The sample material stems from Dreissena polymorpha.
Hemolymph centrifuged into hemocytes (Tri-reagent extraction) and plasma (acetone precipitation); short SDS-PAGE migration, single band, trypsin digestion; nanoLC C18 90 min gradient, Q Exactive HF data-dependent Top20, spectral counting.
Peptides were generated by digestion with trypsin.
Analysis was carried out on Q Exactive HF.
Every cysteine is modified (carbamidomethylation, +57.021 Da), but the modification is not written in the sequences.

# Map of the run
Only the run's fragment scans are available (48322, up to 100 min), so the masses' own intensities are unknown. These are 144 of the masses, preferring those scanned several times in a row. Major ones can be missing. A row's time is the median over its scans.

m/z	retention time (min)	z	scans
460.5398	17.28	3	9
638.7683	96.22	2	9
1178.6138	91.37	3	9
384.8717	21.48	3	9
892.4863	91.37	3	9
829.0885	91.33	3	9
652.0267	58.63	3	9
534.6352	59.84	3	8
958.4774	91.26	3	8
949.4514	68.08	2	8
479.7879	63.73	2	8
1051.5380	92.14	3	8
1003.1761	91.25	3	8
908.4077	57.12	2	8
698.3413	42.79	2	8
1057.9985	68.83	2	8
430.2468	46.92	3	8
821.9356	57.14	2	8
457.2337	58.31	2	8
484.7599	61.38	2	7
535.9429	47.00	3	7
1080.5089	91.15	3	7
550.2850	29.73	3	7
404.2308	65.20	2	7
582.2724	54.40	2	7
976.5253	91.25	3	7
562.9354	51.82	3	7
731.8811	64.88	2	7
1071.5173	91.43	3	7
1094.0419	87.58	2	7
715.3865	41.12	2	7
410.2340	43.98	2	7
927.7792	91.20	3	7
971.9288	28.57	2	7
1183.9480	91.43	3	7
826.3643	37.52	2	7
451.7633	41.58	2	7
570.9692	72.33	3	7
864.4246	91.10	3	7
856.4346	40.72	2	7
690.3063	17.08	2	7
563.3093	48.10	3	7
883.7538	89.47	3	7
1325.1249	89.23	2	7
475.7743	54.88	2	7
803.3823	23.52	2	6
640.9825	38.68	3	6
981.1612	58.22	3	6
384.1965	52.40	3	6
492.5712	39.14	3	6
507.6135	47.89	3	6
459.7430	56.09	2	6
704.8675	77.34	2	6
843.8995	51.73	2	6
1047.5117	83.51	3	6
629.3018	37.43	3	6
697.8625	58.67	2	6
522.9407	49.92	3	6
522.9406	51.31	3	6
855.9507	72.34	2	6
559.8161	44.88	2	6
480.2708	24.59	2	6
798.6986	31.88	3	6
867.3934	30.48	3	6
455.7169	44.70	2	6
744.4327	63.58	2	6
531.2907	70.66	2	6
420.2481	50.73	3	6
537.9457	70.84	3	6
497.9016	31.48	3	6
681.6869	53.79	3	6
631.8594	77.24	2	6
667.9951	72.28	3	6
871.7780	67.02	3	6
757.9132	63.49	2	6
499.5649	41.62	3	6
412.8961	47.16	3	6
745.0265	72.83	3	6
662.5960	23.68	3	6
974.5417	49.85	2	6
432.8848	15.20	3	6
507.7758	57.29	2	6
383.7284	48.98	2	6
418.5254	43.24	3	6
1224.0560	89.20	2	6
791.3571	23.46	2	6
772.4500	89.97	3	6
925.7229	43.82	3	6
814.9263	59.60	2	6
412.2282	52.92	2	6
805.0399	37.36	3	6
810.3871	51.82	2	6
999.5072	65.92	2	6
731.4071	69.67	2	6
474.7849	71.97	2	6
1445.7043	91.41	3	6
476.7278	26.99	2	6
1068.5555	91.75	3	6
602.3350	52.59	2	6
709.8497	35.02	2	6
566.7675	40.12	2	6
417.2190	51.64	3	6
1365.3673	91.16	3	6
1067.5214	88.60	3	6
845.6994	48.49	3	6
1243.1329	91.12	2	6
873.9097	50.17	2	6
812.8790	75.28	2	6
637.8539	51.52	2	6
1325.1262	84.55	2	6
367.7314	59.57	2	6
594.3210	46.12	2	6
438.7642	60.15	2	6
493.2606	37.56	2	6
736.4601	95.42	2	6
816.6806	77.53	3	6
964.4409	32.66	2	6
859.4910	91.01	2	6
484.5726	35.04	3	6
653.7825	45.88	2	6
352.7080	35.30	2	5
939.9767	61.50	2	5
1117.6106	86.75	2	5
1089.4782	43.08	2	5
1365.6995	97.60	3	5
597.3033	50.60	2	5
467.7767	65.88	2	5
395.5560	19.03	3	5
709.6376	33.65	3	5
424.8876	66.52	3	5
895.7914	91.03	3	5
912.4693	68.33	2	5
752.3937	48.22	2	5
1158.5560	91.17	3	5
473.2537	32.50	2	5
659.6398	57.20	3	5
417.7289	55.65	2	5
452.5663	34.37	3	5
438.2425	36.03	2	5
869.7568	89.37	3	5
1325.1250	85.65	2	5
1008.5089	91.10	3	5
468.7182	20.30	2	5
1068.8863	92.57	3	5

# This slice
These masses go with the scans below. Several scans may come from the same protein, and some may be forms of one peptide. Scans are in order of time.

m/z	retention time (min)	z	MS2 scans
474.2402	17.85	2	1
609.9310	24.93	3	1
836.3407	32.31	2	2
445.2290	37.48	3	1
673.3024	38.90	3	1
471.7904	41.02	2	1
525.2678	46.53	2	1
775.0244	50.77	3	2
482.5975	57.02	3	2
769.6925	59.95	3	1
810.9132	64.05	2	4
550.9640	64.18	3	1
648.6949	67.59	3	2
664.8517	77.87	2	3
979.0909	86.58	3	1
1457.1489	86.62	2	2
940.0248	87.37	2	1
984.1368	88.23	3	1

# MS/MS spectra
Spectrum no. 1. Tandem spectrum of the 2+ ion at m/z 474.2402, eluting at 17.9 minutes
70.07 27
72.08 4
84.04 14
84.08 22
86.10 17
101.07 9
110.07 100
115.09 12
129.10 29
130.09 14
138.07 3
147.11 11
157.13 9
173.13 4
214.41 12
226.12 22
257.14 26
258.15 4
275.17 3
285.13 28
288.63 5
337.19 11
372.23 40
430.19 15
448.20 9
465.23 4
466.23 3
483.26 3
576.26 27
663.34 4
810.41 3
Ion assignments:
  147.11 y1+
  275.17 y2+
  372.23 y3+
  663.34 y5+
  810.41 y6+
  285.13 b2+
  448.20 b3+
  576.26 b4+
  288.63 b4++
  129.10 y1-H2O+
  130.09 y1-NH3+
  258.15 y2-NH3+
  483.26 y4-NH3+
  430.19 b3-H2O+
  257.14 a2+
  465.23 prec-H2O++
  226.12 int(QP)
  70.07 imm. P
  84.04 imm. Q-NH3
  84.08 imm. K-NH3
  101.07 imm. Q
  110.07 imm. H
Candidate: HFYQPQK
Confidence: 0.99
Alternatives: none close
Source protein: Phosphoglucomutase (DPMN_117174, A0A9D4KQ52)

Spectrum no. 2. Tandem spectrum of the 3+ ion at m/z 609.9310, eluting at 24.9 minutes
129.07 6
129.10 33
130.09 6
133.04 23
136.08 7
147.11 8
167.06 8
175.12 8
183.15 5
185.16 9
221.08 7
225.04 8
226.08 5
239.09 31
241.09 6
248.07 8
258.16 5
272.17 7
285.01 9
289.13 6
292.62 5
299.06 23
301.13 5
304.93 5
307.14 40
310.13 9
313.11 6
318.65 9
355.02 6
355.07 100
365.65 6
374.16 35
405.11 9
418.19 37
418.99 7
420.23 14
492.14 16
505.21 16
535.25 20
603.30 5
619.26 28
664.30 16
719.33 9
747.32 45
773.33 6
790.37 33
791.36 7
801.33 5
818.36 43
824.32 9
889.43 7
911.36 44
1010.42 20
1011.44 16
Ion assignments:
  147.11 y1+
  307.14 y2+
  420.23 y3+
  535.25 y4+
  664.30 y5+
  824.32 y6+
  911.36 y7+
  1010.42 y8+
  258.16 b2+
  418.19 b3+
  505.21 b4+
  619.26 b5+
  310.13 b5++
  747.32 b6+
  374.16 b6++
  818.36 b7+
  129.10 y1-H2O+
  130.09 y1-NH3+
  289.13 y2-H2O+
  301.13 b5-H2O++
  365.65 b6-NH3++
  801.33 b7-NH3+
  719.33 a6+
  248.07 int(CS)
  405.11 int(CED)
  492.14 int(SCED)
  133.04 imm. C(cam)
Candidate: RTCSNQAVSCEDLCK
Confidence: 0.99
Alternatives: none close
Source protein: Uncharacterized protein (DPMN_105942, A0A9D4QJ72)

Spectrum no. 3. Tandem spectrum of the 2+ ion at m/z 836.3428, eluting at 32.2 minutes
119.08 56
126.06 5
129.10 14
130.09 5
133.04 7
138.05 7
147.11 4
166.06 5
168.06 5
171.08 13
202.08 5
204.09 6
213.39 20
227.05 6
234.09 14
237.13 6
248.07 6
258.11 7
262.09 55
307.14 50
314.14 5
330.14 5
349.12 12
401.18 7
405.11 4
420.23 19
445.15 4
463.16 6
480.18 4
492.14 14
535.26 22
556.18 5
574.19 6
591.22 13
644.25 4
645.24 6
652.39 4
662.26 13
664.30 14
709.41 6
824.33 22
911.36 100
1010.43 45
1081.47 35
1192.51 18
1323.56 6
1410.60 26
Compared with scan 2, this peptide measures about 156.10 Da lighter. Shared peaks include scan 2's y1+, y2+, y3+, y5+, y6+, y7+ and y8+. Shifted by that mass: that scan's b3+ to 262.09 (b2+ here), b4+ to 349.12 (b3+ here), b5+ to 463.16 (b4+ here), b6+ to 591.22 (b5+ here), b7+ to 662.26 (b6+ here).
Ion assignments:
  147.11 y1+
  307.14 y2+
  420.23 y3+
  664.30 y5+
  824.33 y6+
  911.36 y7+
  1010.43 y8+
  1081.47 y9+
  1323.56 y11+
  1410.60 y12+
  262.09 b2+
  349.12 b3+
  463.16 b4+
  591.22 b5+
  662.26 b6+
  129.10 y1-H2O+
  130.09 y1-NH3+
  445.15 b4-H2O+
  574.19 b5-NH3+
  644.25 b6-H2O+
  234.09 a2+
  202.08 int(SN)
  248.07 int(CS)
  314.14 int(NQA)
  330.14 int(SNQ)
  401.18 int(SNQA)
  405.11 int(CED)
  492.14 int(SCED)
  133.04 imm. C(cam)
Candidate: TCSNQAVSCEDLCK
Confidence: 0.99
Alternatives: none close
Source protein: Uncharacterized protein (DPMN_105942, A0A9D4QJ72)

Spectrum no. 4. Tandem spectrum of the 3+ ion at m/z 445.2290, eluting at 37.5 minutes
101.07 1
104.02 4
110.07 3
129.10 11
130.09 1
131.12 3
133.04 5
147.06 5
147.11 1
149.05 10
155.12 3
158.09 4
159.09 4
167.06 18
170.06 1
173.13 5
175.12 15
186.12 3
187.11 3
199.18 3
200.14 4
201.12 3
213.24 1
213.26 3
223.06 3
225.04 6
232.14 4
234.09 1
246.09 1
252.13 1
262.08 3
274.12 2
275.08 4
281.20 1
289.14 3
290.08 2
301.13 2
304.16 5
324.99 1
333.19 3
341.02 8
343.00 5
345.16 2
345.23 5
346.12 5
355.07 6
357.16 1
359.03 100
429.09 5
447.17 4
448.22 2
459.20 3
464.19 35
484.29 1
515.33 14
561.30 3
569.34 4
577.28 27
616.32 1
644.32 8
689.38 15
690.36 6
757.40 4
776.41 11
Ion assignments:
  175.12 y1+
  304.16 y2+
  464.19 y3+
  577.28 y4+
  289.14 y4++
  690.36 y5+
  186.12 b2+
  644.32 b7+
  757.40 b8+
  158.09 y1-NH3+
  447.17 y3-NH3+
  281.20 b3-H2O+
  616.32 a7+
  275.08 int(CGG)
  346.12 int(CGGA)
  133.04 imm. C(cam)
Candidate: GKLCGGALLCER
Confidence: 0.99
Alternatives: none close
Source protein: Peptidase S1 domain-containing protein (DPMN_149688, A0A9D4FGA7)

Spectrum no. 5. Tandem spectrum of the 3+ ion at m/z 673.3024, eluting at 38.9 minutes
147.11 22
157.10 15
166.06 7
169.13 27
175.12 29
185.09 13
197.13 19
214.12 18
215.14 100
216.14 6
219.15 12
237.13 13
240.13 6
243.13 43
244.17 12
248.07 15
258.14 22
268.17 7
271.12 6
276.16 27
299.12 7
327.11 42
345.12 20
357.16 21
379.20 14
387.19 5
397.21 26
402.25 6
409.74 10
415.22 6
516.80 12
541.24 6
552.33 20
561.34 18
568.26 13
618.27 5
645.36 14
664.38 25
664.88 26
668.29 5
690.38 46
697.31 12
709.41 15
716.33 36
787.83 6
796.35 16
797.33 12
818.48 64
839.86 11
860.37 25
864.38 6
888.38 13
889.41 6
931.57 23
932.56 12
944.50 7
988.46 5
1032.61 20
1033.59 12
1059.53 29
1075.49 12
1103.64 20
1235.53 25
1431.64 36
Ion assignments:
  147.11 y1+
  276.16 y2+
  568.26 y4+
  697.31 y5+
  860.37 y6+
  988.46 y7+
  1075.49 y8+
  1235.53 y9+
  618.27 y9++
  1431.64 y11+
  716.33 y11++
  796.35 y12++
  839.86 y13++
  888.38 y14++
  243.13 b2+
  258.14 y2-H2O+
  387.19 y3-H2O+
  787.83 y12-NH3++
  215.14 a2+
  327.11 int(PSC-H2O)
  345.12 int(PSC)
  357.16 int(CPV)
  379.20 int(SKY)
  541.24 int(PSCPV)
Candidate: LEPSCPVCSKYEYEEK
Confidence: 0.99
Alternatives: none close
Source protein: C1q domain-containing protein (DPMN_133618, A0A9D4FY88)

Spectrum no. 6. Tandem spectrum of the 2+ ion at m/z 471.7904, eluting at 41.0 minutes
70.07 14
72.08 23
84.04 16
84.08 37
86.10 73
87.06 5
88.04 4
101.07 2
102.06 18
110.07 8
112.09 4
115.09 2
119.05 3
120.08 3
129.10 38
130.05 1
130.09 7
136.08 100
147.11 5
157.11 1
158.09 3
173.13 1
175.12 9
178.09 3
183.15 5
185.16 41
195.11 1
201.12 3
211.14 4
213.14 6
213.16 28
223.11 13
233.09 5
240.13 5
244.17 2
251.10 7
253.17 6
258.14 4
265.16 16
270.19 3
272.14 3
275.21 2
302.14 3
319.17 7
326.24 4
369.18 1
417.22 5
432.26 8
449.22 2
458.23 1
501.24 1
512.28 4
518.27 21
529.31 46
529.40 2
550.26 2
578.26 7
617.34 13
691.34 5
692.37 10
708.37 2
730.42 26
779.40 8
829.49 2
Ion assignments:
  175.12 y1+
  417.22 y4+
  518.27 y5+
  617.34 y6+
  730.42 y7+
  829.49 y8+
  213.16 b2+
  326.24 b3+
  157.11 y1-H2O+
  158.09 y1-NH3+
  272.14 y2-NH3+
  501.24 y5-NH3+
  185.16 a2+
  240.13 int(VTG-H2O)
  258.14 int(VTG)
  72.08 imm. V
  86.10 imm. L/I
  87.06 imm. N
  112.09 imm. R-NH3
Candidate: IVLVTGANR
Confidence: 0.99
Alternatives: none close
Source protein: C-factor (DPMN_005165, A0A9D4MRM7)

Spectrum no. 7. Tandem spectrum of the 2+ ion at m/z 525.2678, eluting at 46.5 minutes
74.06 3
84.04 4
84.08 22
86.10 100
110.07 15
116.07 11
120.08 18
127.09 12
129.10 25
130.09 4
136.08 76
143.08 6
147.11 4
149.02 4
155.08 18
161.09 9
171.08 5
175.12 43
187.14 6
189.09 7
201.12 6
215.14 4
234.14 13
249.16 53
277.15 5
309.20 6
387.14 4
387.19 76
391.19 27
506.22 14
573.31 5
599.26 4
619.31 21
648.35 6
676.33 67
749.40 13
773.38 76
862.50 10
Ion assignments:
  175.12 y1+
  391.19 y3+
  506.22 y4+
  619.31 y5+
  676.33 y6+
  773.38 y7+
  387.19 y7++
  277.15 b2+
  249.16 a2+
  127.09 int(PG-CO)
  155.08 int(PG)
  599.26 int(PGLDTD)
  74.06 imm. T
  86.10 imm. L/I
  136.08 imm. Y
Candidate: LYPGLDTDR
Confidence: 0.99
Alternatives: none close
Source protein: Peptidase S1 domain-containing protein (DPMN_149688, A0A9D4FGA7)

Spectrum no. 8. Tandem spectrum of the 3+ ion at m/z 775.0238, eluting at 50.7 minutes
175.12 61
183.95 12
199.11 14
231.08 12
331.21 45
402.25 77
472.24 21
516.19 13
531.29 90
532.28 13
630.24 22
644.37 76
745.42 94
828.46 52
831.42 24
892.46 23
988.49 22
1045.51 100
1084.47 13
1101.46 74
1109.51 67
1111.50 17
Ion assignments:
  175.12 y1+
  331.21 y3+
  402.25 y4+
  531.29 y5+
  644.37 y6+
  745.42 y7+
  892.46 y8+
  1109.51 y10+
  472.24 b4+
  1101.46 b10+
  828.46 y8-CH4SO+
  988.49 y9-CH4SO+
  1045.51 y10-CH4SO+
  199.11 int(PT)
  630.24 int(PTSDDN)
Candidate: IKDDPTSDDNIGCM[+15.9949]TLEAGVR
Confidence: 0.99
Alternatives: none close
Source protein: MD-2-related lipid-recognition domain-containing protein (DPMN_073217, A0A9D4BYM7)

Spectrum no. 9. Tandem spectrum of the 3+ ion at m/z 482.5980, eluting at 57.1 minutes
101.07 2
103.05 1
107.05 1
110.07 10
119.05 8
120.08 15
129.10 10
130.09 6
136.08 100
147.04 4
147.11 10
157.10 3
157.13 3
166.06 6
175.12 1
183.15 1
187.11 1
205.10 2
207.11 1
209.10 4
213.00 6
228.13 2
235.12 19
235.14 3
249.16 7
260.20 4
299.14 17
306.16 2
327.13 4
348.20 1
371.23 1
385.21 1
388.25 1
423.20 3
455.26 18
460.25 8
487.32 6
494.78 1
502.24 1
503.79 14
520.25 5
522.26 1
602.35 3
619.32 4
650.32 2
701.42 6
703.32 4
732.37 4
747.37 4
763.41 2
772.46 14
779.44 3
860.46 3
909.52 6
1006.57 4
Ion assignments:
  147.11 y1+
  260.20 y2+
  388.25 y3+
  487.32 y4+
  602.35 y5+
  701.42 y6+
  772.46 y7+
  909.52 y8+
  455.26 y8++
  1006.57 y9+
  503.79 y9++
  327.13 b2+
  129.10 y1-H2O+
  130.09 y1-NH3+
  371.23 y3-NH3+
  494.78 y9-H2O++
  299.14 a2+
  209.10 int(HA)
  228.13 int(VQ)
  235.12 int(PH)
  306.16 int(PHA)
  385.21 int(AVDV)
  423.20 int(HAVD)
  520.25 int(PHAVD)
  619.32 int(PHAVDV)
  101.07 imm. Q
  110.07 imm. H
  136.08 imm. Y
Candidate: YYIPHAVDVQIK
Confidence: 0.99
Alternatives: none close
Source protein: KY-like immunoglobulin-like domain-containing protein (DPMN_098175, A0A9D4LBM9)

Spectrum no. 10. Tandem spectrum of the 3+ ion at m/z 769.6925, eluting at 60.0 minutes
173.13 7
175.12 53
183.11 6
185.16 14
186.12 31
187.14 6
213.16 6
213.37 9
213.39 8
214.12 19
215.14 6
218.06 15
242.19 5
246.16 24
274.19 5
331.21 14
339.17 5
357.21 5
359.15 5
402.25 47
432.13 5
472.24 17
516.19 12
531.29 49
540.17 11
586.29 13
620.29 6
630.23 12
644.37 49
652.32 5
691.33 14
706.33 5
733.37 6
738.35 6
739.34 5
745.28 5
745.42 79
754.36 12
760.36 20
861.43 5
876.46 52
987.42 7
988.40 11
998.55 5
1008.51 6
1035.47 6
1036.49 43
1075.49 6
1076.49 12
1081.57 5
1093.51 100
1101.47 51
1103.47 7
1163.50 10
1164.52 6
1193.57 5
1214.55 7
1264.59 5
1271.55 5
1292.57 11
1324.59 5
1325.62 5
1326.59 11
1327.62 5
Against scan 8, this peptide measures about 15.99 Da lighter. Recurring here: that scan's b4+, b10+, y1+, y3+, y4+, y5+, y6+ and y7+. Shifted by that mass: that scan's y8+ to 876.46, y10+ to 1093.51.
Ion assignments:
  175.12 y1+
  274.19 y2+
  331.21 y3+
  402.25 y4+
  531.29 y5+
  644.37 y6+
  745.42 y7+
  876.46 y8+
  1036.49 y9+
  1093.51 y10+
  242.19 b2+
  357.21 b3+
  472.24 b4+
  987.42 b9+
  1101.47 b10+
  1214.55 b11+
  1271.55 b12+
  1075.49 y10-H2O+
  1076.49 y10-NH3+
  652.32 b6-H2O+
  187.14 int(TL-CO)
  215.14 int(TL)
  218.06 int(GC)
  359.15 int(KDD)
  516.19 int(PTSDD)
  630.23 int(PTSDDN)
Candidate: IKDDPTSDDNIGCMTLEAGVR
Confidence: 0.99
Alternatives: none close
Source protein: MD-2-related lipid-recognition domain-containing protein (DPMN_073217, A0A9D4BYM7)

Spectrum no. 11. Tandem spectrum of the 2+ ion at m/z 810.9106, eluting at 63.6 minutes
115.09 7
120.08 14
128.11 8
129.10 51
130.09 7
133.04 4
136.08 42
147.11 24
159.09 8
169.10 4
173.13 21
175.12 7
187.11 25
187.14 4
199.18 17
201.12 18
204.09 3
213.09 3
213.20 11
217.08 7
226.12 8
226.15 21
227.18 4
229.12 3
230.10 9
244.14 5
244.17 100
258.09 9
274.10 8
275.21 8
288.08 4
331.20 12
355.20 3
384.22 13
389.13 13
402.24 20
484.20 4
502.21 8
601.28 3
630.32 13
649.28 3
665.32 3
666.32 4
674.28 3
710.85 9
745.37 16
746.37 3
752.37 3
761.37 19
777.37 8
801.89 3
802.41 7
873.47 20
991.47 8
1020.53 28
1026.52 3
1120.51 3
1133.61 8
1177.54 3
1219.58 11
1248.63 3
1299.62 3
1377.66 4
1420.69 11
Ion assignments:
  147.11 y1+
  244.17 y2+
  331.20 y3+
  402.24 y4+
  745.37 y7+
  873.47 y8+
  1020.53 y9+
  1133.61 y10+
  1248.63 y11+
  1420.69 y13+
  710.85 y13++
  761.37 y14++
  201.12 b2+
  601.28 b6+
  991.47 b9+
  1219.58 b11+
  1377.66 b13+
  129.10 y1-H2O+
  130.09 y1-NH3+
  226.15 y2-H2O+
  384.22 y4-H2O+
  752.37 y14-H2O++
  173.13 a2+
  801.89 prec-H2O++
  802.41 prec-NH3++
  229.12 int(DL)
  274.10 int(TGD)
  288.08 int(GDD)
  389.13 int(TGDD)
  120.08 imm. F
Candidate: VTGDDLFKDIDASPK
Confidence: 0.75
Alternatives: none close

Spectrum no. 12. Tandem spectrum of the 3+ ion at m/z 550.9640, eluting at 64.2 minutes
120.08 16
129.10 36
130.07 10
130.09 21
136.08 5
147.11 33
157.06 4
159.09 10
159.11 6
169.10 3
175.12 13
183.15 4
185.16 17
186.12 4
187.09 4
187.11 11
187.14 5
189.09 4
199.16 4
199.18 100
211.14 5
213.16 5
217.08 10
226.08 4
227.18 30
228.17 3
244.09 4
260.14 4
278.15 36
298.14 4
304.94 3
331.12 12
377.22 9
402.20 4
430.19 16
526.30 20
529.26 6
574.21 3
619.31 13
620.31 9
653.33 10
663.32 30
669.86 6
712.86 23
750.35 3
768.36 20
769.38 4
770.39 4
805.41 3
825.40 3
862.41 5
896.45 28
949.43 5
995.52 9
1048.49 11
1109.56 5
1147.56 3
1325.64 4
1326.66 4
Ion assignments:
  147.11 y1+
  278.15 y2+
  377.22 y3+
  653.33 y5+
  768.36 y6+
  896.45 y7+
  995.52 y8+
  1109.56 y9+
  1325.64 y11+
  663.32 y11++
  712.86 y12++
  227.18 b2+
  129.10 y1-H2O+
  130.09 y1-NH3+
  260.14 y2-H2O+
  750.35 y6-H2O+
  199.18 a2+
  159.11 int(VS-CO)
  169.10 int(VS-H2O)
  185.16 int(LV-CO)
  187.11 int(VS)
  189.09 int(SE-CO)
  213.16 int(LV)
  217.08 int(SE)
  226.08 int(EN-H2O)
  244.09 int(EN)
  331.12 int(SEN)
  430.19 int(VSEN)
  120.08 imm. F
  1326.66 y11+ iso1
Candidate: LLVSENVKDFEVMK
Confidence: 0.99
Alternatives: none close
Source protein: C1q domain-containing protein (DPMN_133618, A0A9D4FY88)

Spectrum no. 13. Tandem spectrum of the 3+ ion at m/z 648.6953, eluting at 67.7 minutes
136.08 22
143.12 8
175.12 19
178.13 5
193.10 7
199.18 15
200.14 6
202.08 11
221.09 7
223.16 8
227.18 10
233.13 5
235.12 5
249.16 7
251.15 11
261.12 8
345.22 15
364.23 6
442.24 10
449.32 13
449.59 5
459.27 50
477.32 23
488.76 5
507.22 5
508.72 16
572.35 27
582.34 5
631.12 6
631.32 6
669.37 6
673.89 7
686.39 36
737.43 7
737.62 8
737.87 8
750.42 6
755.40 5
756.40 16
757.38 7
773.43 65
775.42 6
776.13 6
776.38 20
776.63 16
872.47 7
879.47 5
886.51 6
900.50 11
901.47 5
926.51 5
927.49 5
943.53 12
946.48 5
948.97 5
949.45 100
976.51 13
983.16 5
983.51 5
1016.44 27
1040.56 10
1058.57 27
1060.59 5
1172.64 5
Ion assignments:
  175.12 y1+
  345.22 y3+
  459.27 y4+
  572.35 y5+
  686.39 y6+
  773.43 y7+
  886.51 y8+
  943.53 y9+
  227.18 b2+
  477.32 b4+
  900.50 b7+
  1058.57 b9+
  442.24 y4-NH3+
  669.37 y6-NH3+
  756.40 y7-NH3+
  926.51 y9-NH3+
  1040.56 b9-H2O+
  199.18 a2+
  449.32 a4+
  202.08 int(SN)
  223.16 int(LH-CO)
  233.13 int(PY-CO)
  235.12 int(HP)
  251.15 int(LH)
  261.12 int(PY)
  364.23 int(ILH)
  136.08 imm. Y
Candidate: IILHPYYTGLSNINGIR
Confidence: 0.99
Alternatives: none close
Source protein: Peptidase S1 domain-containing protein (DPMN_149688, A0A9D4FGA7)

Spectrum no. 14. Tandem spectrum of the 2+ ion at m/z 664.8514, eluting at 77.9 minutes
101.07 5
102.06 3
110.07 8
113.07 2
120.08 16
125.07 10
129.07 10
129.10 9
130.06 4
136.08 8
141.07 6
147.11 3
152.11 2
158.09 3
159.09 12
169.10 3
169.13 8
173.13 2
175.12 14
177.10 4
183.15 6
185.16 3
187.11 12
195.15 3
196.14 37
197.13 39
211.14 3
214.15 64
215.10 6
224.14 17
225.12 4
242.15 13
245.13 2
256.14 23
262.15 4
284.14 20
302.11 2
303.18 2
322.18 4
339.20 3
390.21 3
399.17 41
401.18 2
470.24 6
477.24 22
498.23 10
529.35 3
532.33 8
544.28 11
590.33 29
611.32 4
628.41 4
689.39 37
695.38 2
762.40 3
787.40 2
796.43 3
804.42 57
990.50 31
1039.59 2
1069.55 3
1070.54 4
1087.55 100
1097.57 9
Ion assignments:
  175.12 y1+
  262.15 y2+
  390.21 y3+
  477.24 y4+
  590.33 y5+
  689.39 y6+
  804.42 y7+
  990.50 y8+
  1087.55 y9+
  544.28 y9++
  242.15 b2+
  339.20 b3+
  158.09 y1-NH3+
  245.13 y2-NH3+
  787.40 y7-NH3+
  1069.55 y9-H2O+
  1070.54 y9-NH3+
  224.14 b2-H2O+
  225.12 b2-NH3+
  101.07 a1+
  214.15 a2+
  183.15 int(LP-CO)
  187.11 int(DV-CO)
  211.14 int(LP)
  215.10 int(DV)
  256.14 int(PW-CO)
  284.14 int(PW)
  302.11 int(WD)
  399.17 int(PWD)
  498.23 int(PWDV)
  611.32 int(PWDVL)
  159.09 imm. W
Candidate: QLPWDVLSQSR
Confidence: 0.99
Alternatives: none close
Source protein: Peptidase S1 domain-containing protein (DPMN_149688, A0A9D4FGA7)

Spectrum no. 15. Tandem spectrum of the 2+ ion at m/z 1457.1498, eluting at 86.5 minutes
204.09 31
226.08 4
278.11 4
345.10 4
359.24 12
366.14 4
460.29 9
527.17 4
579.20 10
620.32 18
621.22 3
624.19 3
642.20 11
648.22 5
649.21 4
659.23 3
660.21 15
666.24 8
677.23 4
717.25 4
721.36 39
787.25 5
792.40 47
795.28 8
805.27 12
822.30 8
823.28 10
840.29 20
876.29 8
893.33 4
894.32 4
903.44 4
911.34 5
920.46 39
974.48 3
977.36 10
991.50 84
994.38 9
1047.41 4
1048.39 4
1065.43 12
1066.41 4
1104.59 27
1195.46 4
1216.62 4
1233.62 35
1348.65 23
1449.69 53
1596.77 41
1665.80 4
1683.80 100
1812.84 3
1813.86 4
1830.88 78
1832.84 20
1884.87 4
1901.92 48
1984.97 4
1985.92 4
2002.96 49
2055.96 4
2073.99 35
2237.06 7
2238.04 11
Ion assignments:
  359.24 y3+
  460.29 y4+
  620.32 y5+
  721.36 y6+
  792.40 y7+
  920.46 y8+
  991.50 y9+
  1104.59 y10+
  1233.62 y11+
  1348.65 y12+
  1449.69 y13+
  1596.77 y14+
  1683.80 y15+
  1830.88 y16+
  1901.92 y17+
  2002.96 y18+
  2073.99 y19+
  2237.06 y20+
  677.23 b7+
  840.29 b8+
  911.34 b9+
  903.44 y8-NH3+
  974.48 y9-NH3+
  1665.80 y15-H2O+
  1812.84 y16-H2O+
  1813.86 y16-NH3+
  1884.87 y17-NH3+
  1984.97 y18-H2O+
  1985.92 y18-NH3+
  2055.96 y19-H2O+
  659.23 b7-H2O+
  660.21 b7-NH3+
  822.30 b8-H2O+
  823.28 b8-NH3+
  893.33 b9-H2O+
  894.32 b9-NH3+
  994.38 b10-H2O+
  1065.43 b11-H2O+
  1066.41 b11-NH3+
  278.11 int(NY)
  345.10 int(DDN)
Candidate: SSSADDNYATAFSFTDEIAQATCTAIR
Confidence: 0.99
Alternatives: none close
Source protein: Uncharacterized protein (DPMN_105942, A0A9D4QJ72)

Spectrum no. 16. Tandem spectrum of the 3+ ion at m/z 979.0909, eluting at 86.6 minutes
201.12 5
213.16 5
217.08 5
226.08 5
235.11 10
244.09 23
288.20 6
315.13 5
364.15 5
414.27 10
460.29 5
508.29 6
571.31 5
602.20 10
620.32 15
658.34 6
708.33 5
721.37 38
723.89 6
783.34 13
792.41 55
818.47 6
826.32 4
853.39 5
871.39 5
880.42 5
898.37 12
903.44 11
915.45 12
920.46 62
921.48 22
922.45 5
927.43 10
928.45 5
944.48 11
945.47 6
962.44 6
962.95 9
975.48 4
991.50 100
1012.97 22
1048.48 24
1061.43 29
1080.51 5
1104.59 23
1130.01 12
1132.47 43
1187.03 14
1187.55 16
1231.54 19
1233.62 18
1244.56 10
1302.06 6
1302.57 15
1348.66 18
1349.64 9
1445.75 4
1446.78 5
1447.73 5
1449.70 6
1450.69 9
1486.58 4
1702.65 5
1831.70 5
Ion assignments: none
Candidate: unassigned

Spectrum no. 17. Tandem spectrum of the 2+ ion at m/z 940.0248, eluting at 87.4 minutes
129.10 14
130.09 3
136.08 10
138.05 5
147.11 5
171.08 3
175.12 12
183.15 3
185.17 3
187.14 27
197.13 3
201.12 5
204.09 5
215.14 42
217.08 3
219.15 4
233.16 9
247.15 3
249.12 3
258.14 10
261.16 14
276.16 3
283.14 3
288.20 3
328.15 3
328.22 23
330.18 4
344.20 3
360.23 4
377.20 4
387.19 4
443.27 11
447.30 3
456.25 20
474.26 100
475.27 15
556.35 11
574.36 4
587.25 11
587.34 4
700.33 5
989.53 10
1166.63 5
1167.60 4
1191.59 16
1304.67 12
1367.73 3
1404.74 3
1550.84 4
Ion assignments:
  147.11 y1+
  276.16 y2+
  377.20 y3+
  474.26 y4+
  587.34 y5+
  989.53 y9+
  1191.59 y11+
  1304.67 y12+
  215.14 b2+
  328.22 b3+
  574.36 b5+
  129.10 y1-H2O+
  130.09 y1-NH3+
  258.14 y2-H2O+
  456.25 y4-H2O+
  197.13 b2-H2O+
  556.35 b5-H2O+
  187.14 a2+
  201.12 int(LS)
  219.15 int(FV-CO)
  233.16 int(IF-CO)
  247.15 int(FV)
  261.16 int(IF)
  328.15 int(PTE)
  360.23 int(IFV)
Candidate: TIIFVLSDGMLTIPTEK as its M+1 isotope
Confidence: 0.99
Alternatives: none close
Source protein: Peptidase S1 domain-containing protein (DPMN_149688, A0A9D4FGA7)

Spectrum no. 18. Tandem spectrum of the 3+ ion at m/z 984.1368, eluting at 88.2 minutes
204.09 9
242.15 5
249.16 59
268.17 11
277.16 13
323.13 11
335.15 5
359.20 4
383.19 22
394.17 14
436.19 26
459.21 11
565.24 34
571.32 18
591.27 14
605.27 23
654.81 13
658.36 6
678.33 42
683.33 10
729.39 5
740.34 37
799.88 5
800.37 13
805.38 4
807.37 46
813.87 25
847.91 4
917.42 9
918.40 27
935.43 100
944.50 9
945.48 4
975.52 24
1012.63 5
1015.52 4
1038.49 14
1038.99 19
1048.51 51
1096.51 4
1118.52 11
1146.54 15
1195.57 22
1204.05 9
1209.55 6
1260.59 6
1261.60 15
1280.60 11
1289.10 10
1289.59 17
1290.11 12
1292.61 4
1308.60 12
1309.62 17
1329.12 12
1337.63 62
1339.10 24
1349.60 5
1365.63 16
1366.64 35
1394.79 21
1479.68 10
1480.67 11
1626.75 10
Ion assignments:
  335.15 y2+
  436.19 y3+
  565.24 y4+
  678.33 y5+
  807.37 y6+
  935.43 y7+
  1048.51 y8+
  1195.57 y9+
  1309.62 y10+
  1366.64 y11+
  1038.49 y16++
  1146.54 y18++
  1204.05 y19++
  1260.59 y20++
  1289.10 y21++
  1337.63 y22++
  277.16 b2+
  1308.60 b22++
  917.42 y7-H2O+
  918.40 y7-NH3+
  459.21 y7-H2O++
  1292.61 y10-NH3+
  1349.60 y11-NH3+
  1280.60 y21-NH3++
  1329.12 y22-NH3++
  654.81 b11-NH3++
  249.16 a2+
  242.15 int(IQ)
  268.17 int(PGL)
  383.19 int(PGLD)
  1038.99 y16++ iso1
Candidate: LYPGLDTDRFFCVGNFIQEIETCR
Confidence: 0.99
Alternatives: none close
Source protein: Peptidase S1 domain-containing protein (DPMN_149688, A0A9D4FGA7)

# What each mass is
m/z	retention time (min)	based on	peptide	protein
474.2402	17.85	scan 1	HFYQPQK	Phosphoglucomutase (A0A9D4KQ52)
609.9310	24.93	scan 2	RTCSNQAVSCEDLCK	Uncharacterized protein (A0A9D4QJ72)
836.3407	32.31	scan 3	TCSNQAVSCEDLCK	Uncharacterized protein (A0A9D4QJ72)
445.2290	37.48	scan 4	GKLCGGALLCER	Peptidase S1 domain-containing protein (A0A9D4FGA7)
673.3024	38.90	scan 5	LEPSCPVCSKYEYEEK	C1q domain-containing protein (A0A9D4FY88)
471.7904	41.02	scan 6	IVLVTGANR	C-factor (A0A9D4MRM7)
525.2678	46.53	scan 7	LYPGLDTDR	Peptidase S1 domain-containing protein (A0A9D4FGA7)
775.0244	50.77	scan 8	IKDDPTSDDNIGCM[+15.9949]TLEAGVR	MD-2-related lipid-recognition domain-containing protein (A0A9D4BYM7)
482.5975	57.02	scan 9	YYIPHAVDVQIK	KY-like immunoglobulin-like domain-containing protein (A0A9D4LBM9)
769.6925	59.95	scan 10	IKDDPTSDDNIGCMTLEAGVR	MD-2-related lipid-recognition domain-containing protein (A0A9D4BYM7)
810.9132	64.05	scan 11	VTGDDLFKDIDASPK (uncertain)	-
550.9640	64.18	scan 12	LLVSENVKDFEVMK	C1q domain-containing protein (A0A9D4FY88)
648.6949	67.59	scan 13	IILHPYYTGLSNINGIR	Peptidase S1 domain-containing protein (A0A9D4FGA7)
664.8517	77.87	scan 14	QLPWDVLSQSR	Peptidase S1 domain-containing protein (A0A9D4FGA7)
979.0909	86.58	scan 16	unknown	-
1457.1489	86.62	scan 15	SSSADDNYATAFSFTDEIAQATCTAIR	Uncharacterized protein (A0A9D4QJ72)
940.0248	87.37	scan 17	TIIFVLSDGMLTIPTEK as its M+1 isotope	Peptidase S1 domain-containing protein (A0A9D4FGA7)
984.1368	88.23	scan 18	LYPGLDTDRFFCVGNFIQEIETCR	Peptidase S1 domain-containing protein (A0A9D4FGA7)

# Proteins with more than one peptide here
- Scans 2, 3 and 15: 3 peptides of Uncharacterized protein (DPMN_105942, A0A9D4QJ72). These scans cover residues 222-248 and 259-273 of its 328 residues.
- Scans 4, 7, 13, 14, 17 and 18: 6 peptides of Peptidase S1 domain-containing protein (DPMN_149688, A0A9D4FGA7). These scans cover residues 63-79, 197-208, 269-285, 353-363 and 375-398 of its 513 residues.
- Scans 5 and 12: 2 peptides of C1q domain-containing protein (DPMN_133618, A0A9D4FY88). These scans cover residues 20-35 and 95-108 of its 290 residues.